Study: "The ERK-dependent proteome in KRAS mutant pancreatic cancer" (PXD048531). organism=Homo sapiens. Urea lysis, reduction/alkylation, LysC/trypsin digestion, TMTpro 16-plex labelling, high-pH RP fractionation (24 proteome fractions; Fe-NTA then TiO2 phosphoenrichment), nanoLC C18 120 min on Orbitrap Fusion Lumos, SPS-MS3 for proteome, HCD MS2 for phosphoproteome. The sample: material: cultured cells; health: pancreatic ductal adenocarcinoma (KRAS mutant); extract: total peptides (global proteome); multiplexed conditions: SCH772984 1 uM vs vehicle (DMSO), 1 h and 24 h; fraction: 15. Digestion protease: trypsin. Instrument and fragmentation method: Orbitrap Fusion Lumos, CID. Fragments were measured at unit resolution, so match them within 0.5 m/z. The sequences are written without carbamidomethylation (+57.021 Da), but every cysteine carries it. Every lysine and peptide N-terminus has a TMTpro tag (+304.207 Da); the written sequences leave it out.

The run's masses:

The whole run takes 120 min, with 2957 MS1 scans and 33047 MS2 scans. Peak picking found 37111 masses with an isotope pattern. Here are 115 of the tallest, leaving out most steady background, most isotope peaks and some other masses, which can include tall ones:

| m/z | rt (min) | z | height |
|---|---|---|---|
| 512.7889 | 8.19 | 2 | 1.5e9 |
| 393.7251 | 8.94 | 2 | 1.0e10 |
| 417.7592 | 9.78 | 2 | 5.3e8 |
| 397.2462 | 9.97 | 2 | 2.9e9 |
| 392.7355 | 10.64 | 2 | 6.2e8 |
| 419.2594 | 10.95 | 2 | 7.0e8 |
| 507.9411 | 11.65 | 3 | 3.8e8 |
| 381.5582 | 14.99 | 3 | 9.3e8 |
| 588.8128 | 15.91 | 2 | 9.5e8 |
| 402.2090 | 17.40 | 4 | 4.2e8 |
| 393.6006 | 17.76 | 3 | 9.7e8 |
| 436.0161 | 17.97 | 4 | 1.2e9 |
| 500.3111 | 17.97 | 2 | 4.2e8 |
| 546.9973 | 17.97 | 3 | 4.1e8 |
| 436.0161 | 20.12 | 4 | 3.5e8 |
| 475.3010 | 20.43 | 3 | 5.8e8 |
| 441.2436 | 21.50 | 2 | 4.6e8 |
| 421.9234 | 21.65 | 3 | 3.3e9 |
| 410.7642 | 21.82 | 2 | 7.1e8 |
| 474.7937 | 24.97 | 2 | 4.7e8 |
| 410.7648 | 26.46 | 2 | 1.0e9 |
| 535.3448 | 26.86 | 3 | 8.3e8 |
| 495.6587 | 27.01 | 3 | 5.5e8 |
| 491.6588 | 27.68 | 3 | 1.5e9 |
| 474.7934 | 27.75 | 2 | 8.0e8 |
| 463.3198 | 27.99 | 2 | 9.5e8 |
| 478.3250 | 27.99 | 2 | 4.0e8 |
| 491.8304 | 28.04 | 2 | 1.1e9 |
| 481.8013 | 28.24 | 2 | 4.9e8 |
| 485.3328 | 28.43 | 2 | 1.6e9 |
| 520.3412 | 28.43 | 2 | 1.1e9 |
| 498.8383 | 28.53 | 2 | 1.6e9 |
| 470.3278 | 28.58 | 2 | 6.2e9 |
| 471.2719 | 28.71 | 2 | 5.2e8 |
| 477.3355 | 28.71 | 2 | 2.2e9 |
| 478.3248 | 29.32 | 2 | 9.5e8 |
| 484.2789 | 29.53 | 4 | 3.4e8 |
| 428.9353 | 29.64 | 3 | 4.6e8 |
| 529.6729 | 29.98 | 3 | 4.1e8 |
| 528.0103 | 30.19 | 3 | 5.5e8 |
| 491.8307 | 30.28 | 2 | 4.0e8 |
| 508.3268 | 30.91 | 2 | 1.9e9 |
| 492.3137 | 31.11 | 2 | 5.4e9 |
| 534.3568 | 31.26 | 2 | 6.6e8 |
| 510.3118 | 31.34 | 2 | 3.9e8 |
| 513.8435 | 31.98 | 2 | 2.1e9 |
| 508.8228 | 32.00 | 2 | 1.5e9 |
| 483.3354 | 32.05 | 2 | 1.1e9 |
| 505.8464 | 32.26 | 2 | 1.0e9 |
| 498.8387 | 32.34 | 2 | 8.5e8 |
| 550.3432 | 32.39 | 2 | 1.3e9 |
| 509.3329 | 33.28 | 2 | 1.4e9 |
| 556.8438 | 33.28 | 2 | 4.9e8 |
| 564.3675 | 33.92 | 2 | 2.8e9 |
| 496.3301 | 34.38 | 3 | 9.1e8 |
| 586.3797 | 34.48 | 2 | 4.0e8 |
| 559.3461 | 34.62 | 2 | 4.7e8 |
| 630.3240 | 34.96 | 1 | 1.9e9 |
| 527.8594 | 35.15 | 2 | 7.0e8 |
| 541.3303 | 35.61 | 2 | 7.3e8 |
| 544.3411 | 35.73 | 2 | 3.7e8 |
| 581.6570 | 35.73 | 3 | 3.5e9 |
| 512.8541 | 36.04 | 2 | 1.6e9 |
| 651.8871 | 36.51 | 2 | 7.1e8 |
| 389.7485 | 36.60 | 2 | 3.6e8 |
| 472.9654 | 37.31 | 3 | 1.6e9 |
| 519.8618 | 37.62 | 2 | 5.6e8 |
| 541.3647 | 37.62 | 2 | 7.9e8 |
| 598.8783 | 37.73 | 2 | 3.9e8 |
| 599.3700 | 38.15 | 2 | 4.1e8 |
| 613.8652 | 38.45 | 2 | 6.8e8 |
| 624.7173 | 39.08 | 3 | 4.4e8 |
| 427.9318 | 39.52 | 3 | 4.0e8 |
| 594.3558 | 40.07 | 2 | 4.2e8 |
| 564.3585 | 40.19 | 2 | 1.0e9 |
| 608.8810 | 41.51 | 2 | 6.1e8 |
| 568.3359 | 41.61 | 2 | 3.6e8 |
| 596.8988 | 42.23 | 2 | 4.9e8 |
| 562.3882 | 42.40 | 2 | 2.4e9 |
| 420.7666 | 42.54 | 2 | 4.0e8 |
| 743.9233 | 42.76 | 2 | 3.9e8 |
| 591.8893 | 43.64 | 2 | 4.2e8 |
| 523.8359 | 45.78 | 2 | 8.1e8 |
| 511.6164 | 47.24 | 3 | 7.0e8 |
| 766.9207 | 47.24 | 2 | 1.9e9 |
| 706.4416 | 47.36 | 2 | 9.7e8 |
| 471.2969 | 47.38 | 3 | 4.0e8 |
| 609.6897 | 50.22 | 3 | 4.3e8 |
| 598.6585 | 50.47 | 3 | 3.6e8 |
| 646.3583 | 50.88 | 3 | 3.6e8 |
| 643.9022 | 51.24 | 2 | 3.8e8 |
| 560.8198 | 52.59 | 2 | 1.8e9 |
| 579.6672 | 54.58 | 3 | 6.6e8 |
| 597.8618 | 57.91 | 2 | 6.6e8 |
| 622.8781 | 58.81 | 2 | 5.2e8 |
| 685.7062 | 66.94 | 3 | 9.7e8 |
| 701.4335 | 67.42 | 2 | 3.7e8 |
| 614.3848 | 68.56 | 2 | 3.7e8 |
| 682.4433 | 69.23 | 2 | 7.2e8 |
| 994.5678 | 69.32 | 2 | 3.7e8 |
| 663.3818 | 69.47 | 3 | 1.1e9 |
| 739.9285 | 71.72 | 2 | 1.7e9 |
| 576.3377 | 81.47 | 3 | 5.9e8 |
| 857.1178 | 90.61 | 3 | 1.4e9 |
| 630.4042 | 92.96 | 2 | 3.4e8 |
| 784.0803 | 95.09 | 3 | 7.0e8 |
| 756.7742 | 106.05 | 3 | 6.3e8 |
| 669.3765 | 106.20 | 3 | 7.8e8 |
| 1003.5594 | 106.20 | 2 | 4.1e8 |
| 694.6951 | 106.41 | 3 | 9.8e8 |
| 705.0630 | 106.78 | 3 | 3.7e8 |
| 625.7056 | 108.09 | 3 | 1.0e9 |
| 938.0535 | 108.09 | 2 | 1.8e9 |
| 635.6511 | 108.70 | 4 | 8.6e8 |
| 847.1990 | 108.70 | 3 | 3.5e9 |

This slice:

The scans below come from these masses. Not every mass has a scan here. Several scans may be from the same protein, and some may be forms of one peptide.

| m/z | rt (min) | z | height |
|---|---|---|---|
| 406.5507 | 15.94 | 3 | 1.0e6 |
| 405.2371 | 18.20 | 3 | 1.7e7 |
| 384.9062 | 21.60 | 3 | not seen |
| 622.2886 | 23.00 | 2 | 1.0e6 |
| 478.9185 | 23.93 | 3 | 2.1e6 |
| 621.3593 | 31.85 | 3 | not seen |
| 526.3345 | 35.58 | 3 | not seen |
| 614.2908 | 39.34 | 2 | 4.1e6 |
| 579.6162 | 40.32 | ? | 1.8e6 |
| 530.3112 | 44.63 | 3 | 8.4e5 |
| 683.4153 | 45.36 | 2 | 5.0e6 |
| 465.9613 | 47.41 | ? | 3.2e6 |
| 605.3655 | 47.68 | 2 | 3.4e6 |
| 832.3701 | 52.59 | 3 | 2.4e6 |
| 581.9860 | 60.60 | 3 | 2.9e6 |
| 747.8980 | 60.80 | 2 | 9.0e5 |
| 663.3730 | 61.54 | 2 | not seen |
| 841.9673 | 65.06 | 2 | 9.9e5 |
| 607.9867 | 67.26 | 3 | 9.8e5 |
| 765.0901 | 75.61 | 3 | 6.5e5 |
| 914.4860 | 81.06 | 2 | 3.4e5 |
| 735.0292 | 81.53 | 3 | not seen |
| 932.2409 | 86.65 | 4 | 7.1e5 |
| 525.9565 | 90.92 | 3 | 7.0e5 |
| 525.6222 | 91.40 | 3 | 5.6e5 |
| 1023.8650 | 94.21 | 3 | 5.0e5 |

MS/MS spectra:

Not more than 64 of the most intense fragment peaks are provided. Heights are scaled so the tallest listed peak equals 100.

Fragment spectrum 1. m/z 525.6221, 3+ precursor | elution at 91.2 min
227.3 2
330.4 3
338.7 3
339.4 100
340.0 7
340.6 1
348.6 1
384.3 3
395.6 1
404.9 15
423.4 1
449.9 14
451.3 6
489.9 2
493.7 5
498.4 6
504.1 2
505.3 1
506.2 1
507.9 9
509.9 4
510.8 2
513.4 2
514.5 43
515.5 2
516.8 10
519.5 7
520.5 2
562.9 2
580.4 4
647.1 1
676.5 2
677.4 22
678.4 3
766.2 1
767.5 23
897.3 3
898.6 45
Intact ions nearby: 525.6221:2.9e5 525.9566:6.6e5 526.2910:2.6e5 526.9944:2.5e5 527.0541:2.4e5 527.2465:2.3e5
Proposed sequence: FWEMPEK
Confidence: 99%
Could also be: none
Assignments: 451.3 is y1; 580.4 is y2; 677.4 is y3; 339.4 is y3(2+); 404.9 is y4(2+); 767.5 is b3; 898.6 is b4; 449.9 is b4(2+); 498.4 is b5(2+); 678.4 is y3 iso1

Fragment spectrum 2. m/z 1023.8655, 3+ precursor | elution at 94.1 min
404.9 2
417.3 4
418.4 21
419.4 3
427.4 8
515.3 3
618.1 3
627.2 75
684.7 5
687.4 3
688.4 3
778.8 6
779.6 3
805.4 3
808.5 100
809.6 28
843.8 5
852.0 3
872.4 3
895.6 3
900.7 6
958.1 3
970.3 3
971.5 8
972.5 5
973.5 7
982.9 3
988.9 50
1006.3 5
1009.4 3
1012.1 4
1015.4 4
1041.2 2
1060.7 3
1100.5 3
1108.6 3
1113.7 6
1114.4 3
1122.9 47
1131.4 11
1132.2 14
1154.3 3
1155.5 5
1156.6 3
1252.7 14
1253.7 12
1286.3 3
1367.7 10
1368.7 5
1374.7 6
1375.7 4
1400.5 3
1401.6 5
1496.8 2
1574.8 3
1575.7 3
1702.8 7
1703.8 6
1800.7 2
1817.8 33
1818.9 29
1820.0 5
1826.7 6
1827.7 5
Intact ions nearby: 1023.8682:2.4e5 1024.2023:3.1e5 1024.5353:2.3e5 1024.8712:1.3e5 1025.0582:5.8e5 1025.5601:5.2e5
Proposed sequence: LPGDGQTSAGDASLQDPPSYPPVQVIR
Confidence: 99%
Could also be: none
Assignments: 808.5 is y7; 404.9 is y7(2+); 971.5 is y8; 1155.5 is y10; 1252.7 is y11; 627.2 is y11(2+); 1367.7 is y12; 418.4 is b1; 687.4 is b4; 872.4 is b6; 973.5 is b7; 1374.7 is b12; 1574.8 is b14; 1702.8 is b15; 852.0 is b15(2+); 1817.8 is b16; 958.1 is b17(2+); 1122.9 is b20-H2O(2+); 1131.4 is b20(2+) or b9; 419.4 is b1 iso1; 809.6 is y7 iso1; 972.5 is y8 iso1; 1156.6 is y10 iso1; 1253.7 is y11 iso1; 1368.7 is y12 iso1; 1375.7 is b12 iso1; 1575.7 is b14 iso1; 1703.8 is b15 iso1; 1818.9 is b16 iso1

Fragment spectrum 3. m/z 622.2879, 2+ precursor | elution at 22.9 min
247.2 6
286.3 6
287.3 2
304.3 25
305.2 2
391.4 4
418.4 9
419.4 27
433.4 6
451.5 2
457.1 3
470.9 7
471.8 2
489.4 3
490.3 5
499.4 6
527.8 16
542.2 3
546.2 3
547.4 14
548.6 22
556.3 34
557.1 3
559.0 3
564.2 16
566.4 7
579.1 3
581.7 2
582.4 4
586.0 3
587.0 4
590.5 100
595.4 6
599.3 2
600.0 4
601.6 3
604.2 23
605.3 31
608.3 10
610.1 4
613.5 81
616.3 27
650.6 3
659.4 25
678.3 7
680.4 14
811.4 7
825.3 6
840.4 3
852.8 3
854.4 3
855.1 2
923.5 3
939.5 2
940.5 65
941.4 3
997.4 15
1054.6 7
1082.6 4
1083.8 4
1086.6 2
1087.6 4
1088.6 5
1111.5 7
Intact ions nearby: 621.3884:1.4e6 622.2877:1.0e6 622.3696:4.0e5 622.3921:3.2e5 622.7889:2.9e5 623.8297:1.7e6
Proposed sequence: NM[Oxidation]GGPYGGGN
Confidence: 99%
Could also be: none
Assignments: 247.2 is y3; 304.3 is y4; 564.2 is y6; 678.3 is y8; 825.3 is y9; 419.4 is b1; 566.4 is b2; 680.4 is b4; 940.5 is b6; 997.4 is b7; 1054.6 is b8; 1111.5 is b9; 604.2 is y7-NH3; 605.3 is b3-H2O; 923.5 is b6-NH3; 391.4 is a1; 595.4 is a3; 613.5 is prec-H2O(2+); 941.4 is b6 iso1

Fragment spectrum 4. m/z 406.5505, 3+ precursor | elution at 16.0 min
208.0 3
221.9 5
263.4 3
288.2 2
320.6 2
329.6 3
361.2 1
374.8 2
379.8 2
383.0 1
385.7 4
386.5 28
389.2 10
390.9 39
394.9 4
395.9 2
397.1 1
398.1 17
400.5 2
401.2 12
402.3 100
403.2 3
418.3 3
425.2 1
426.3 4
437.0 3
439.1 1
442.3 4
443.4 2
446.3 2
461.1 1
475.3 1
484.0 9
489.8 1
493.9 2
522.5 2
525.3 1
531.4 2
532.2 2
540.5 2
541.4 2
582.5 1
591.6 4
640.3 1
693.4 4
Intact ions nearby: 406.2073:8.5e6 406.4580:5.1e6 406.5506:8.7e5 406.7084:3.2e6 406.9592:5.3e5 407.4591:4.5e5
Proposed sequence: ICDVNHR
Confidence: 90%
Could also be: none
Assignments: 426.3 is y3; 263.4 is y4(2+); 320.6 is y5(2+); 418.3 is b1; 693.4 is b3

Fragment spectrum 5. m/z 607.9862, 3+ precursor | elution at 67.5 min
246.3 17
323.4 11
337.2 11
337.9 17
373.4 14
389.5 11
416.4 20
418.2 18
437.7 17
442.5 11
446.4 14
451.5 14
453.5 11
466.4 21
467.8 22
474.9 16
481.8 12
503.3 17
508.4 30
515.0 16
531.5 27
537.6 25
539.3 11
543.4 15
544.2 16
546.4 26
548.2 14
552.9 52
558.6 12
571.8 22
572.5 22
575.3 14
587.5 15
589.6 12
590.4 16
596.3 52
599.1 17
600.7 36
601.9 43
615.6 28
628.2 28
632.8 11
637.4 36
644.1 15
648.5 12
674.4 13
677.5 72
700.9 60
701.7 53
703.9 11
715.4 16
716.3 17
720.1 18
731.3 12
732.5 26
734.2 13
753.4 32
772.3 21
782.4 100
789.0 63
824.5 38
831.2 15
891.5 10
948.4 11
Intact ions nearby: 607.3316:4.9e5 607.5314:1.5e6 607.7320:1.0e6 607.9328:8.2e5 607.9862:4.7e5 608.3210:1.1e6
Proposed sequence: GALGAAEGCSLDGLAR
Confidence: 90%
Could also be: none
Assignments: 246.3 is y2; 416.4 is y4; 531.5 is y5; 891.5 is y8; 446.4 is y8(2+); 948.4 is y9; 474.9 is y9(2+); 539.3 is y10(2+); 674.4 is b5; 703.9 is b12(2+); 732.5 is b13(2+); 789.0 is b14(2+); 824.5 is b15(2+); 637.4 is b11-H2O(2+); 546.4 is b3 or b9(2+); 731.3 is y7 or y15(2+)

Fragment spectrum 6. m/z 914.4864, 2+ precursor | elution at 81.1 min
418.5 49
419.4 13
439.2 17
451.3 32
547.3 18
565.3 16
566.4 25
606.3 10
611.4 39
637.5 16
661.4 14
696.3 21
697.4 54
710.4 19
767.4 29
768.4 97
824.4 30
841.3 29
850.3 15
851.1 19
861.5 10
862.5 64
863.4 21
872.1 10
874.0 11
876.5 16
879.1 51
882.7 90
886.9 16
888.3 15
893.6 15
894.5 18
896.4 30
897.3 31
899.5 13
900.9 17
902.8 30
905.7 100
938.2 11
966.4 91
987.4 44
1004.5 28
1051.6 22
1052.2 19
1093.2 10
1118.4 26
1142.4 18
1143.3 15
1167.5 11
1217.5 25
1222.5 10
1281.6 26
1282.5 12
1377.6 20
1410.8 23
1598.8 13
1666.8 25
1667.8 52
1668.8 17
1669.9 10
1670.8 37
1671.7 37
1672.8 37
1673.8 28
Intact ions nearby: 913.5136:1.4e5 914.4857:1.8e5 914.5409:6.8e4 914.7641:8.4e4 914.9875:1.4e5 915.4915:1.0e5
Proposed sequence: LENYYMVCK
Confidence: 99%
Could also be: none
Assignments: 451.3 is y1; 611.4 is y2; 710.4 is y3; 841.3 is y4; 1004.5 is y5; 1167.5 is y6; 1281.6 is y7; 1410.8 is y8; 418.5 is b1; 547.3 is b2; 661.4 is b3; 824.4 is b4; 987.4 is b5; 1118.4 is b6; 1217.5 is b7; 1377.6 is b8; 905.7 is prec-H2O(2+); 419.4 is b1 iso1; 1282.5 is y7 iso1

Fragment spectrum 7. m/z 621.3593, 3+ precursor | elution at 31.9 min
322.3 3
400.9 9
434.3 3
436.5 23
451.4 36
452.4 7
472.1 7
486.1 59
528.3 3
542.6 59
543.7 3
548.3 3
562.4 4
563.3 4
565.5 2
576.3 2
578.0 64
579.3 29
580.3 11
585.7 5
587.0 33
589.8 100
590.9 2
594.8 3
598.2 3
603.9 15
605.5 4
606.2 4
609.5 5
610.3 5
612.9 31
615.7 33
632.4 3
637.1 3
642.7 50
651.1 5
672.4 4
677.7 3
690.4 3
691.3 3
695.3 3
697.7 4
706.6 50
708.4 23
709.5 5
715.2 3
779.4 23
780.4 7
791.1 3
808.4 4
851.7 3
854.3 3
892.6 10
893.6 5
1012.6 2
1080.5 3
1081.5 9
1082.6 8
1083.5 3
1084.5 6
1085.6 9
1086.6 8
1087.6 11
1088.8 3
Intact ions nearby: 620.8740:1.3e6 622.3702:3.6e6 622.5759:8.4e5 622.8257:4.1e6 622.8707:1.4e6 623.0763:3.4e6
Proposed sequence: TEHQAVLAEQK
Confidence: 99%
Could also be: none
Assignments: 451.4 is y1; 579.3 is y2; 708.4 is y3; 779.4 is y4; 892.6 is y5; 672.4 is b3; 400.9 is b4(2+); 436.5 is b5(2+); 486.1 is b6(2+); 542.6 is b7(2+); 578.0 is b8(2+); 642.7 is b9(2+); 706.6 is b10(2+); 434.3 is y1-NH3; 562.4 is y2-NH3; 587.0 is y8-H2O(2+); 615.7 is prec-H2O(3+); 452.4 is y1 iso1; 580.3 is y2 iso1; 709.5 is y3 iso1; 780.4 is y4 iso1; 893.6 is y5 iso1

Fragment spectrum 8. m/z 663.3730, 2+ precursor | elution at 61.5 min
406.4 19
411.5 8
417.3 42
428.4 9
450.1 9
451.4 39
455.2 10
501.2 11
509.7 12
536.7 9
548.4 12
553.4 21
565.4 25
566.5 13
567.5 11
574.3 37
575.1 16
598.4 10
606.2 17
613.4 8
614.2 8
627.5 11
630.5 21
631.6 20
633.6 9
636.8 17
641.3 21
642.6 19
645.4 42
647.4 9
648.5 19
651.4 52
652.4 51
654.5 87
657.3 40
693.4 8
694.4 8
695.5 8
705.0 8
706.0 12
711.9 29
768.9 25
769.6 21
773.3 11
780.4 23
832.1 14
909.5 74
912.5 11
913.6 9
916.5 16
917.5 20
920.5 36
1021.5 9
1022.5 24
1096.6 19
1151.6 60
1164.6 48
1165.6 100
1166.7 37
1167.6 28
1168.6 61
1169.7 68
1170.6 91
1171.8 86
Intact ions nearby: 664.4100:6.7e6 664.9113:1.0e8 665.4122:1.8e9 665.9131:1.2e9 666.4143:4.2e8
Proposed sequence: TFVQELER
Confidence: 99%
Could also be: none
Assignments: 417.3 is y3; 773.3 is y6; 920.5 is y7; 406.4 is b1; 553.4 is b2; 780.4 is b4; 909.5 is b5; 1022.5 is b6; 1151.6 is b7; 654.5 is prec-H2O(2+)

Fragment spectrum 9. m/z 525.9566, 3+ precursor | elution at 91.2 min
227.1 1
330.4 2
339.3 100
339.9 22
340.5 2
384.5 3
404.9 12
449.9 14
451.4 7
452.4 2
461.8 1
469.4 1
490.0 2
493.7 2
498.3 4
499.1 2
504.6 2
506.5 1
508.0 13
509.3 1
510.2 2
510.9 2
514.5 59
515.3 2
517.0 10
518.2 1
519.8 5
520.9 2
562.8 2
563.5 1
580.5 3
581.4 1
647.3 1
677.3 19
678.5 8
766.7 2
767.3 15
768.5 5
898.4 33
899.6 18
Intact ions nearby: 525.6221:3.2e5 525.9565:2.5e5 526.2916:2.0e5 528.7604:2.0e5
Proposed sequence: FWEMPEK at M+1
Confidence: 99%
Could also be: none
Assignments: 451.4 is y1; 580.5 is y2; 677.3 is y3; 339.3 is y3(2+); 404.9 is y4(2+); 767.3 is b3; 898.4 is b4; 449.9 is b4(2+); 498.3 is b5(2+); 519.8 is prec-H2O(3+); 452.4 is y1 iso1; 581.4 is y2 iso1; 678.5 is y3 iso1; 768.5 is b3 iso1; 899.6 is b4 iso1

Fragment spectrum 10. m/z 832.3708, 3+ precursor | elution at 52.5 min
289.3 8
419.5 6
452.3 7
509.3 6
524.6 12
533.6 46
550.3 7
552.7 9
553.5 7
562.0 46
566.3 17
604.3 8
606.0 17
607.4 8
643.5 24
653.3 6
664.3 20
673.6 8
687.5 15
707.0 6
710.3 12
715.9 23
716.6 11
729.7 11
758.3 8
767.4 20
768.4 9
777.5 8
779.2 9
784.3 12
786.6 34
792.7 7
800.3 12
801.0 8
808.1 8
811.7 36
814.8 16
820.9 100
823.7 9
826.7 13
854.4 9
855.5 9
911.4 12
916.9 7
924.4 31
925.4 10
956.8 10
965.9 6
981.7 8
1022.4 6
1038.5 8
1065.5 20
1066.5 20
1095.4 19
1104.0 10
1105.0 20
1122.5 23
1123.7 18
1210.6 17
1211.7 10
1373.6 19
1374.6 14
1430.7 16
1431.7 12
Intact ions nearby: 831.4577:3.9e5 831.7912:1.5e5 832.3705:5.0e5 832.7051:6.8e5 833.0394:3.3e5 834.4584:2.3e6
Proposed sequence: NMGGPYGGGN[Deamidated]YGPGGSGGSGGYGGR
Confidence: 98%
Could also be: none
Assignments: 289.3 is y3; 452.3 is y4; 509.3 is y5; 566.3 is y6; 653.3 is y7; 710.3 is y8; 767.4 is y9; 854.4 is y10; 911.4 is y11; 1065.5 is y13; 533.6 is y13(2+); 1122.5 is y14; 562.0 is y14(2+); 643.5 is y15(2+); 729.7 is y17(2+); 758.3 is y18(2+); 786.6 is y19(2+); 916.9 is y21(2+); 550.3 is b2; 607.4 is b3; 664.3 is b4; 924.4 is b6; 1038.5 is b8; 1210.6 is b10; 1373.6 is b11; 687.5 is b11(2+); 1430.7 is b12; 715.9 is b12(2+); 792.7 is b14(2+); 1022.4 is b21(2+); 1104.0 is b22(2+); 552.7 is y14-H2O(2+); 707.0 is b12-H2O(2+); 826.7 is prec-H2O(3+); 768.4 is y9 iso1; 925.4 is b6 iso1; 1211.7 is b10 iso1; 1374.6 is b11 iso1; 1431.7 is b12 iso1

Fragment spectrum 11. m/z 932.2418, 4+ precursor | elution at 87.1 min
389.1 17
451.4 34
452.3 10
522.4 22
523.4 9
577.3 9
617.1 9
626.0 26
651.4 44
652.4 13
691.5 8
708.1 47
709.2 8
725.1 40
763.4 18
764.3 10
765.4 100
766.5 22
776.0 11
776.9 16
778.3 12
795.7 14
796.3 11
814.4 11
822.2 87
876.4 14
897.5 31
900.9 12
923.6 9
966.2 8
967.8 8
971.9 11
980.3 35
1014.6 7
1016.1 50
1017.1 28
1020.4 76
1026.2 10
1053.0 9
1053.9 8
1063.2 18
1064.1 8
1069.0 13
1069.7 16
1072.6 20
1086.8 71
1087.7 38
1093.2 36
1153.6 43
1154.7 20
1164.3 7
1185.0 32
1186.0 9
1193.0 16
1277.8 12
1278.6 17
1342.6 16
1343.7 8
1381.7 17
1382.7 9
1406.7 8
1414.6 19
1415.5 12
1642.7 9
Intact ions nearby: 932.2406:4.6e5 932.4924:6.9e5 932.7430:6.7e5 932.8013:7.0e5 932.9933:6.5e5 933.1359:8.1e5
Proposed sequence: LEEM[Oxidation]GFTDVGPENKPVSVQETYEAK
Confidence: 90%
Could also be: none
Assignments: 451.4 is y1; 522.4 is y2; 651.4 is y3; 814.4 is y4; 778.3 is y11(2+); 1164.3 is y15(2+); 1193.0 is y16(2+); 795.7 is y16(3+); 900.9 is y19(3+); 1342.6 is b9; 1086.8 is b14(2+); 1185.0 is b16(2+); 1277.8 is b18(2+); 1381.7 is b10-H2O; 452.3 is y1 iso1; 523.4 is y2 iso1; 652.4 is y3 iso1; 1343.7 is b9 iso1; 1382.7 is b10-H2O iso1

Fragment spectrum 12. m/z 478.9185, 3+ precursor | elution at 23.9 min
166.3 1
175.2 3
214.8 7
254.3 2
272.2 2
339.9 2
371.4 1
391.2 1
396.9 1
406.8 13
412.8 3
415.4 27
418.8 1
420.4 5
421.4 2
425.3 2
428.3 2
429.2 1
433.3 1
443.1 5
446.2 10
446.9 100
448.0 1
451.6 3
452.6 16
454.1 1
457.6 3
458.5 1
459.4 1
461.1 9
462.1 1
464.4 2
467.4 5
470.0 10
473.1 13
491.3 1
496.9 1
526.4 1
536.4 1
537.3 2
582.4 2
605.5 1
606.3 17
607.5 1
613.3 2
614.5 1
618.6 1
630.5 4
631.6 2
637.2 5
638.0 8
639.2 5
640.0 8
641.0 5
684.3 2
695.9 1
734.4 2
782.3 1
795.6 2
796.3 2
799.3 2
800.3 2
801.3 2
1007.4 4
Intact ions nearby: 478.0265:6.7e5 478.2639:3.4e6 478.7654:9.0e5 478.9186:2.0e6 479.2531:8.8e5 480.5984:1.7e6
Proposed sequence: WDQASDRPR
Confidence: 99%
Could also be: none
Assignments: 175.2 is y1; 428.3 is y3; 214.8 is y3(2+); 630.5 is y5; 415.4 is y7(2+); 606.3 is b2; 734.4 is b3; 446.9 is b5(2+); 1007.4 is b6; 607.5 is b2 iso1

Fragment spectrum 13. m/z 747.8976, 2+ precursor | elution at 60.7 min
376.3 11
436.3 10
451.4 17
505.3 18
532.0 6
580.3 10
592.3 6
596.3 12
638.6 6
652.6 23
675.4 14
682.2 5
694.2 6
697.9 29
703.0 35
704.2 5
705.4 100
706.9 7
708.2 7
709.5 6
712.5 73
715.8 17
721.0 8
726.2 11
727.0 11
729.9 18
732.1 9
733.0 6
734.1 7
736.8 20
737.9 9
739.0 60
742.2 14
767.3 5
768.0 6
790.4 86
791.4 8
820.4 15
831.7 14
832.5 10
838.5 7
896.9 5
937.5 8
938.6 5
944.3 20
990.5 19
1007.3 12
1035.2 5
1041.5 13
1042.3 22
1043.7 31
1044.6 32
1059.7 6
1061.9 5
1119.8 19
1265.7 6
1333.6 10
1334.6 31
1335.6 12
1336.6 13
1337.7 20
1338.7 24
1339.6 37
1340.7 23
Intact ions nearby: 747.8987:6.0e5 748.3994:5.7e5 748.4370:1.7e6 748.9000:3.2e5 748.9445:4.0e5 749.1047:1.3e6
Proposed sequence: AEGLDLASCVR
Confidence: 98%
Could also be: none
Assignments: 592.3 is y5; 705.4 is y6; 820.4 is y7; 990.5 is y9; 376.3 is b1; 505.3 is b2; 675.4 is b4; 790.4 is b5; 739.0 is prec-H2O(2+); 791.4 is b5 iso1

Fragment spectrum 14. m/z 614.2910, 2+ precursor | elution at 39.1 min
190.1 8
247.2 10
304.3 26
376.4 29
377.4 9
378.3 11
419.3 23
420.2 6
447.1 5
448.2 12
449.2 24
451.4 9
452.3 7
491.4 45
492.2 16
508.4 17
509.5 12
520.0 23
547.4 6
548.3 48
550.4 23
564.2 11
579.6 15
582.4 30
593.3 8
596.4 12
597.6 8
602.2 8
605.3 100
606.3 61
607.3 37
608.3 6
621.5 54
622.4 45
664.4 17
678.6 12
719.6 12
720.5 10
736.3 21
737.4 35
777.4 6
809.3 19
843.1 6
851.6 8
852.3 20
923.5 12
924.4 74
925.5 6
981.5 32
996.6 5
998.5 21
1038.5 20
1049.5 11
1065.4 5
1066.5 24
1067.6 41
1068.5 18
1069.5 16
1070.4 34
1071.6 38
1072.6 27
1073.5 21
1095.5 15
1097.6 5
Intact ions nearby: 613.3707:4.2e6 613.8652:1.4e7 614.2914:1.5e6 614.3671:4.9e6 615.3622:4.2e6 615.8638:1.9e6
Relative to scan 3, this peptide measures about 15.99 Da lighter. Shared peaks include that scan's b1, y3, y4 and y6. Moved by the same mass: that scan's b2 to 550.4, b4 to 664.4, b6 to 924.4, b7 to 981.5, b8 to 1038.5.
Proposed sequence: NMGGPYGGGN
Confidence: 99%
Could also be: none
Assignments: 190.1 is y2; 247.2 is y3; 304.3 is y4; 564.2 is y6; 621.5 is y7; 809.3 is y9; 419.3 is b1; 550.4 is b2; 664.4 is b4; 924.4 is b6; 981.5 is b7; 1038.5 is b8; 1095.5 is b9; 547.4 is y6-NH3; 605.3 is prec-H2O(2+); 420.2 is b1 iso1; 925.5 is b6 iso1

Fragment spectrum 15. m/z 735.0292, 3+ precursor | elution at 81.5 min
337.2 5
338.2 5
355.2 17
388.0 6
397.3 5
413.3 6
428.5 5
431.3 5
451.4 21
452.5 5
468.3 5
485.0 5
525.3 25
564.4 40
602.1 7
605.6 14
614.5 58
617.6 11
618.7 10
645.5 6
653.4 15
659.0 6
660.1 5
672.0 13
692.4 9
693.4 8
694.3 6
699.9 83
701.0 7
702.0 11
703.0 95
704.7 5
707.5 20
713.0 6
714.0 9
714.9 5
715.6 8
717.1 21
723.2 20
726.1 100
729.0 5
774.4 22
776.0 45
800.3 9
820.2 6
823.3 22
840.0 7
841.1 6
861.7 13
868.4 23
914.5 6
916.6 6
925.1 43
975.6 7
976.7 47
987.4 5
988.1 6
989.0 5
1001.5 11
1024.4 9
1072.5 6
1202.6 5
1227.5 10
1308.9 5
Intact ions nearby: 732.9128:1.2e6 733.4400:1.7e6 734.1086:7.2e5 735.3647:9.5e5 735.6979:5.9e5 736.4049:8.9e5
Proposed sequence: CVPLSDPESNFQGLQAH
Confidence: 99%
Could also be: none
Assignments: 355.2 is y3; 468.3 is y4; 525.3 is y5; 653.4 is y6; 914.5 is y8; 1001.5 is y9; 1227.5 is y11; 614.5 is y11(2+); 672.0 is y12(2+); 715.6 is y13(2+); 564.4 is b2; 774.4 is b4; 976.7 is b6; 1202.6 is b8; 602.1 is b8(2+); 645.5 is b9(2+); 776.0 is b11(2+); 840.0 is b12(2+); 868.4 is b13(2+); 925.1 is b14(2+); 1024.4 is b16(2+); 337.2 is y3-H2O; 338.2 is y3-NH3

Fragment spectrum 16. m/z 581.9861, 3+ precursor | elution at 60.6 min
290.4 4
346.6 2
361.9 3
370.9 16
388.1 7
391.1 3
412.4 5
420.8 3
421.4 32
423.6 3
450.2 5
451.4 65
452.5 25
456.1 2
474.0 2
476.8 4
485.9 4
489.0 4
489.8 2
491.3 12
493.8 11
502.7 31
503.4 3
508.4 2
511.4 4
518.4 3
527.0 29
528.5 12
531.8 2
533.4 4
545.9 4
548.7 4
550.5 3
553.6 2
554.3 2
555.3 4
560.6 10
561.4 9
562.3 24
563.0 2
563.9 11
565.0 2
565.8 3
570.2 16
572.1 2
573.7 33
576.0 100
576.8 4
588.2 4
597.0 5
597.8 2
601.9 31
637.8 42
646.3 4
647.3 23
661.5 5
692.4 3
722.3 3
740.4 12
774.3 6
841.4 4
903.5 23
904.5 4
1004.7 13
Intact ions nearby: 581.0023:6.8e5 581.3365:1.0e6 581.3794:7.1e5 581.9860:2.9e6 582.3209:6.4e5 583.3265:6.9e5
Proposed sequence: GALDLETCEK
Confidence: 99%
Could also be: none
Assignments: 451.4 is y1; 740.4 is y3; 370.9 is y3(2+); 841.4 is y4; 421.4 is y4(2+); 485.9 is y5(2+); 661.5 is b4; 903.5 is b6; 1004.7 is b7; 502.7 is b7(2+); 562.3 is y2-H2O; 493.8 is b7-H2O(2+); 573.7 is b8-H2O(2+); 518.4 is a3; 647.3 is b9(2+) or y8-H2O(2+); 576.0 is prec-H2O(3+); 904.5 is b6 iso1

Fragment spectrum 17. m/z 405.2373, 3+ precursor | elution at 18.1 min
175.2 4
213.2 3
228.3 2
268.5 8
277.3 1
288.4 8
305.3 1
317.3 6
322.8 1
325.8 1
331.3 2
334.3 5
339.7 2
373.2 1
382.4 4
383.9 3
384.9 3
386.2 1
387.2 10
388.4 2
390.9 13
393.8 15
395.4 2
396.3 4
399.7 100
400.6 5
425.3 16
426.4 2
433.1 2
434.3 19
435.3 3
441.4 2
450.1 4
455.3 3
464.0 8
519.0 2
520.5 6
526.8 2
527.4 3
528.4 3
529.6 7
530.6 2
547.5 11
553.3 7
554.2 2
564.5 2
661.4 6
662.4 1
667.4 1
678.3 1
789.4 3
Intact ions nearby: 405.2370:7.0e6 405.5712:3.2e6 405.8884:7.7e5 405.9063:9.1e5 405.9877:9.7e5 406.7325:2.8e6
Proposed sequence: ELNQHLR
Confidence: 99%
Could also be: none
Assignments: 175.2 is y1; 288.4 is y2; 425.3 is y3; 213.2 is y3(2+); 553.3 is y4; 334.3 is y5(2+); 390.9 is y6(2+); 434.3 is b1; 547.5 is b2; 661.4 is b3; 789.4 is b4; 395.4 is b4(2+); 464.0 is b5(2+); 520.5 is b6(2+); 399.7 is prec-H2O(3+); 426.4 is y3 iso1; 435.3 is b1 iso1; 554.2 is y4 iso1; 662.4 is b3 iso1

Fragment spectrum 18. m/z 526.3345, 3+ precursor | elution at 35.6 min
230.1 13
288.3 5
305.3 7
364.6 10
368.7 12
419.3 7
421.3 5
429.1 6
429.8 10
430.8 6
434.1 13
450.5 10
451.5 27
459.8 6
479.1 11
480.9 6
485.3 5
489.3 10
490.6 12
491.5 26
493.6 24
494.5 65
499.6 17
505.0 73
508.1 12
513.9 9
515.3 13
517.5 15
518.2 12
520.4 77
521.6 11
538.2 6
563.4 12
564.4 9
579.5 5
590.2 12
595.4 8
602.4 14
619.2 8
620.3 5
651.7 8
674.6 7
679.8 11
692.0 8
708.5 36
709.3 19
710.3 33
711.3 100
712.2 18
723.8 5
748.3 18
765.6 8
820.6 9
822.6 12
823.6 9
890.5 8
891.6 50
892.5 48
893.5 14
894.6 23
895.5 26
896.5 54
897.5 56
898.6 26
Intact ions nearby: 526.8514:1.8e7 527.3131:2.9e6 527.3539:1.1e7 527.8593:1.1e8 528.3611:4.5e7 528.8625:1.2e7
Proposed sequence: unassigned

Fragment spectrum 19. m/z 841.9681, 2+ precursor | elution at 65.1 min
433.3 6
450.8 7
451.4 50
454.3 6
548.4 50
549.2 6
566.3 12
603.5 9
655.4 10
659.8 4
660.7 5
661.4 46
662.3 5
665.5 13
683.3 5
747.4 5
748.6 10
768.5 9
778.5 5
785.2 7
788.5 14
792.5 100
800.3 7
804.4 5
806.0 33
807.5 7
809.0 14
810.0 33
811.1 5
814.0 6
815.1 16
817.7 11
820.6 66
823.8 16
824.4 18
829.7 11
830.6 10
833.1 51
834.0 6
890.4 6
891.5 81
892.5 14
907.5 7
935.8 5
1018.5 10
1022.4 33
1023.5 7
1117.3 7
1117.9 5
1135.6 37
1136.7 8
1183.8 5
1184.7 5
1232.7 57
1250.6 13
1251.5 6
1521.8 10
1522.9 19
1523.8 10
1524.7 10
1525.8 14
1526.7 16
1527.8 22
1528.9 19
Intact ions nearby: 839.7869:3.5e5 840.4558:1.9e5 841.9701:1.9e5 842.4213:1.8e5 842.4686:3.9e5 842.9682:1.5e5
Proposed sequence: QDIMPEVDK
Confidence: 99%
Could also be: none
Assignments: 451.4 is y1; 566.3 is y2; 665.5 is y3; 891.5 is y5; 1022.4 is y6; 1135.6 is y7; 1250.6 is y8; 548.4 is b2; 661.4 is b3; 792.5 is b4; 1018.5 is b6; 1232.7 is b8; 833.1 is prec-H2O(2+); 662.3 is b3 iso1; 892.5 is y5 iso1; 1023.5 is y6 iso1; 1136.7 is y7 iso1; 1251.5 is y8 iso1

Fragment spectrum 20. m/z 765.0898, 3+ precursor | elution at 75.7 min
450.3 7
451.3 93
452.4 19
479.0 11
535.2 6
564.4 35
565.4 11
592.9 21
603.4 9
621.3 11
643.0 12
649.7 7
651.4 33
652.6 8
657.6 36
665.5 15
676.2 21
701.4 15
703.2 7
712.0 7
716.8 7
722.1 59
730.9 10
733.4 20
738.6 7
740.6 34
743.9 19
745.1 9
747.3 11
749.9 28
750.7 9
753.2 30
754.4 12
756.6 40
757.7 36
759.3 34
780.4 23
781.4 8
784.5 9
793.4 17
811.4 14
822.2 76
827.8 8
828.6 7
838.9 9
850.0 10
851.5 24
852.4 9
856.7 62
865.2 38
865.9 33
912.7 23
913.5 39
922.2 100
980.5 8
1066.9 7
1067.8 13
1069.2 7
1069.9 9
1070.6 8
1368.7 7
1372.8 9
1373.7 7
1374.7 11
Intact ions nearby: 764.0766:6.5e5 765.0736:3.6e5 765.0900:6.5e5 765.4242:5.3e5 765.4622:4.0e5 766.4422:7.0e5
Proposed sequence: LTAATHGLDEEAESLK
Confidence: 99%
Could also be: none
Assignments: 451.3 is y1; 564.4 is y2; 651.4 is y3; 780.4 is y4; 851.5 is y5; 980.5 is y6; 450.3 is b6(2+); 479.0 is b7(2+); 535.2 is b8(2+); 592.9 is b9(2+); 657.6 is b10(2+); 722.1 is b11(2+); 822.2 is b13(2+); 865.2 is b14(2+); 922.2 is b15(2+); 856.7 is b14-H2O(2+); 759.3 is prec-H2O(3+); 452.4 is y1 iso1; 565.4 is y2 iso1; 652.6 is y3 iso1; 781.4 is y4 iso1

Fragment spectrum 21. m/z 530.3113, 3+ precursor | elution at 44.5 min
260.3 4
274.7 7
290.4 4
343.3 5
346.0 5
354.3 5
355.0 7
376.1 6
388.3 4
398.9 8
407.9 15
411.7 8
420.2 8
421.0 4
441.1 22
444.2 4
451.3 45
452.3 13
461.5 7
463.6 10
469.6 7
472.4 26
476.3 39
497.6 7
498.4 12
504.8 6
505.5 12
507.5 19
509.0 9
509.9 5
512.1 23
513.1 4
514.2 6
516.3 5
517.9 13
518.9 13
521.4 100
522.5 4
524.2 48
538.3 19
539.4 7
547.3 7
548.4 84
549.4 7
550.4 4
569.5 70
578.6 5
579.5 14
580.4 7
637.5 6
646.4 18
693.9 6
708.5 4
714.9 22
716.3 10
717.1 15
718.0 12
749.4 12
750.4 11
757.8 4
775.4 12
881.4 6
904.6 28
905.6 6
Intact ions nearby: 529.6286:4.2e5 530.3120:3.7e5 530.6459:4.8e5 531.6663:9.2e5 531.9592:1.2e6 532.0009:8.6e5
Proposed sequence: ILDEEHPK
Confidence: 95%
Could also be: none
Assignments: 451.3 is y1; 548.4 is y2; 407.9 is y4(2+); 472.4 is y5(2+); 646.4 is b3; 775.4 is b4; 388.3 is b4(2+); 904.6 is b5; 521.4 is b6(2+); 569.5 is b7(2+); 398.9 is y4-H2O(2+); 524.2 is prec-H2O(3+); 452.3 is y1 iso1; 549.4 is y2 iso1; 905.6 is b5 iso1

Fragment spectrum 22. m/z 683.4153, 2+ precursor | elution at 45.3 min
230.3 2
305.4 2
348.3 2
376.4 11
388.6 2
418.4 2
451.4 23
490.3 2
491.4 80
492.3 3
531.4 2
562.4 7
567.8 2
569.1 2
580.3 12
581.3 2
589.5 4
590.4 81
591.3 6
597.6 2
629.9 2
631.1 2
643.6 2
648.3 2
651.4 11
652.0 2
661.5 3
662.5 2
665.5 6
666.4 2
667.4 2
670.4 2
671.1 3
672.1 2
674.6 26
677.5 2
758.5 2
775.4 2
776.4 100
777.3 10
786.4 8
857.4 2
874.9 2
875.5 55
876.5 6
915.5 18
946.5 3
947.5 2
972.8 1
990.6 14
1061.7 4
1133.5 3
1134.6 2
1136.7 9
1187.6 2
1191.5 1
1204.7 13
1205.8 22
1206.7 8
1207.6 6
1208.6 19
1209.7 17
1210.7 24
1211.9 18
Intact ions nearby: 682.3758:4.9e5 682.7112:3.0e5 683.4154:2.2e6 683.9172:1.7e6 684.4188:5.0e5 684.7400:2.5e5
Proposed sequence: ADVPVEK
Confidence: 95%
Could also be: none
Assignments: 451.4 is y1; 580.3 is y2; 776.4 is y4; 875.5 is y5; 990.6 is y6; 376.4 is b1; 491.4 is b2; 590.4 is b3; 786.4 is b5; 915.5 is b6; 661.5 is y3-H2O; 674.6 is prec-H2O(2+); 492.3 is b2 iso1; 581.3 is y2 iso1; 591.3 is b3 iso1; 777.3 is y4 iso1; 876.5 is y5 iso1

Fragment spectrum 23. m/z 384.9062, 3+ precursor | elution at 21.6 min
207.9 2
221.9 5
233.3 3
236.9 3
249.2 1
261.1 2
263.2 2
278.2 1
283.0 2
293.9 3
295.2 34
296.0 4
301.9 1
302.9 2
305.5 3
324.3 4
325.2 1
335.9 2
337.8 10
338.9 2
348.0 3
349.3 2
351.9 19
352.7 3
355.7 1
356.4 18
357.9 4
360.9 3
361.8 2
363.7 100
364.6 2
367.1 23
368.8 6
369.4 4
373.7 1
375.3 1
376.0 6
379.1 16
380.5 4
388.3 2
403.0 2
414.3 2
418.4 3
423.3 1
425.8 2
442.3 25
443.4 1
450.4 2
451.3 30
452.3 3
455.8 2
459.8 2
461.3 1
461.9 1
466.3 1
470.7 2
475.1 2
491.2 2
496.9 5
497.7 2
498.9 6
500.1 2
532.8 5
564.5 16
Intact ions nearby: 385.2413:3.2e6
Proposed sequence: no peptide assigned

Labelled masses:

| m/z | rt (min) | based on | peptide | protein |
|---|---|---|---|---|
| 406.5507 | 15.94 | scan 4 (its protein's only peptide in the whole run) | ICDVNHR | BCOR (rests on one peptide) |
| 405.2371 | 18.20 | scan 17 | ELNQHLR | MAFG (or a close relative) |
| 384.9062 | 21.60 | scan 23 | unassigned | - |
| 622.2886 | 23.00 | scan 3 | NM[Oxidation]GGPYGGGN | HNRNPA2B1 |
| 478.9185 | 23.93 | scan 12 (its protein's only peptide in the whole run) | WDQASDRPR | CUL7 (rests on one peptide) |
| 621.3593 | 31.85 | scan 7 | TEHQAVLAEQK | ABCC5 |
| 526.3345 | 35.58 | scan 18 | unassigned | - |
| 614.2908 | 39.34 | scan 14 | NMGGPYGGGN | HNRNPA2B1 |
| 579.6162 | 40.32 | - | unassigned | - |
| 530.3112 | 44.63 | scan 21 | ILDEEHPK | ABCC5 |
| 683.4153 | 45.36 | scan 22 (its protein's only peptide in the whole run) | ADVPVEK | CAMSAP2 (rests on one peptide) |
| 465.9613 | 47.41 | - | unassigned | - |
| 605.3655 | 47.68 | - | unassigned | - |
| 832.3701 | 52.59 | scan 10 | NMGGPYGGGN[Deamidated]YGPGGSGGSGGYGGR | HNRNPA2B1 |
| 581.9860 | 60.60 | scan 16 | GALDLETCEK | NCOA7 |
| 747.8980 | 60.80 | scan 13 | AEGLDLASCVR | DDX55 |
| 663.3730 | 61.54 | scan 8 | TFVQELER | MYO18A |
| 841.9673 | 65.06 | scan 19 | QDIMPEVDK | NCOA7 |
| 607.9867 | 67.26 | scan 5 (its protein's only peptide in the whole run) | GALGAAEGCSLDGLAR | NHSL1 (rests on one peptide) |
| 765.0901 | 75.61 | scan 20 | LTAATHGLDEEAESLK | COPA |
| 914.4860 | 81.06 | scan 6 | LENYYMVCK | DDX55 |
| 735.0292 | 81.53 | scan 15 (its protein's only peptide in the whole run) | CVPLSDPESNFQGLQAH | H6PD (rests on one peptide) |
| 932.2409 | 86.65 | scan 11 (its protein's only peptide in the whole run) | LEEM[Oxidation]GFTDVGPENKPVSVQETYEAK | SEPTIN10 (rests on one peptide) |
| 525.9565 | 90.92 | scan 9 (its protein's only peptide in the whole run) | FWEMPEK at M+1 | ESF1 (rests on one peptide) |
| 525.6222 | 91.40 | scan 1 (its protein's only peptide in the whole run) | FWEMPEK | ESF1 (rests on one peptide) |
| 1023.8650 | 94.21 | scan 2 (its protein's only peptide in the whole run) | LPGDGQTSAGDASLQDPPSYPPVQVIR | TMEM44 (rests on one peptide) |

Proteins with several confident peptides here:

- Scans 3, 10 and 14: 2 peptides of Heterogeneous nuclear ribonucleoproteins A2/B1 (HNRNPA2B1, P22626). These scans cover residues 326-350 of its 353 residues.
- Scans 6 and 13: 2 peptides of ATP-dependent RNA helicase DDX55 (DDX55, Q8NHQ9). These scans cover residues 153-163 and 242-250 of its 600 residues.
- Scans 7 and 21: 2 peptides of ATP-binding cassette sub-family C member 5 (ABCC5, O15440). These scans cover residues 71-78 and 536-546 of its 1437 residues.
- Scans 16 and 19: 2 peptides of Nuclear receptor coactivator 7 (NCOA7, Q8NI08). These scans cover residues 480-498 of its 942 residues.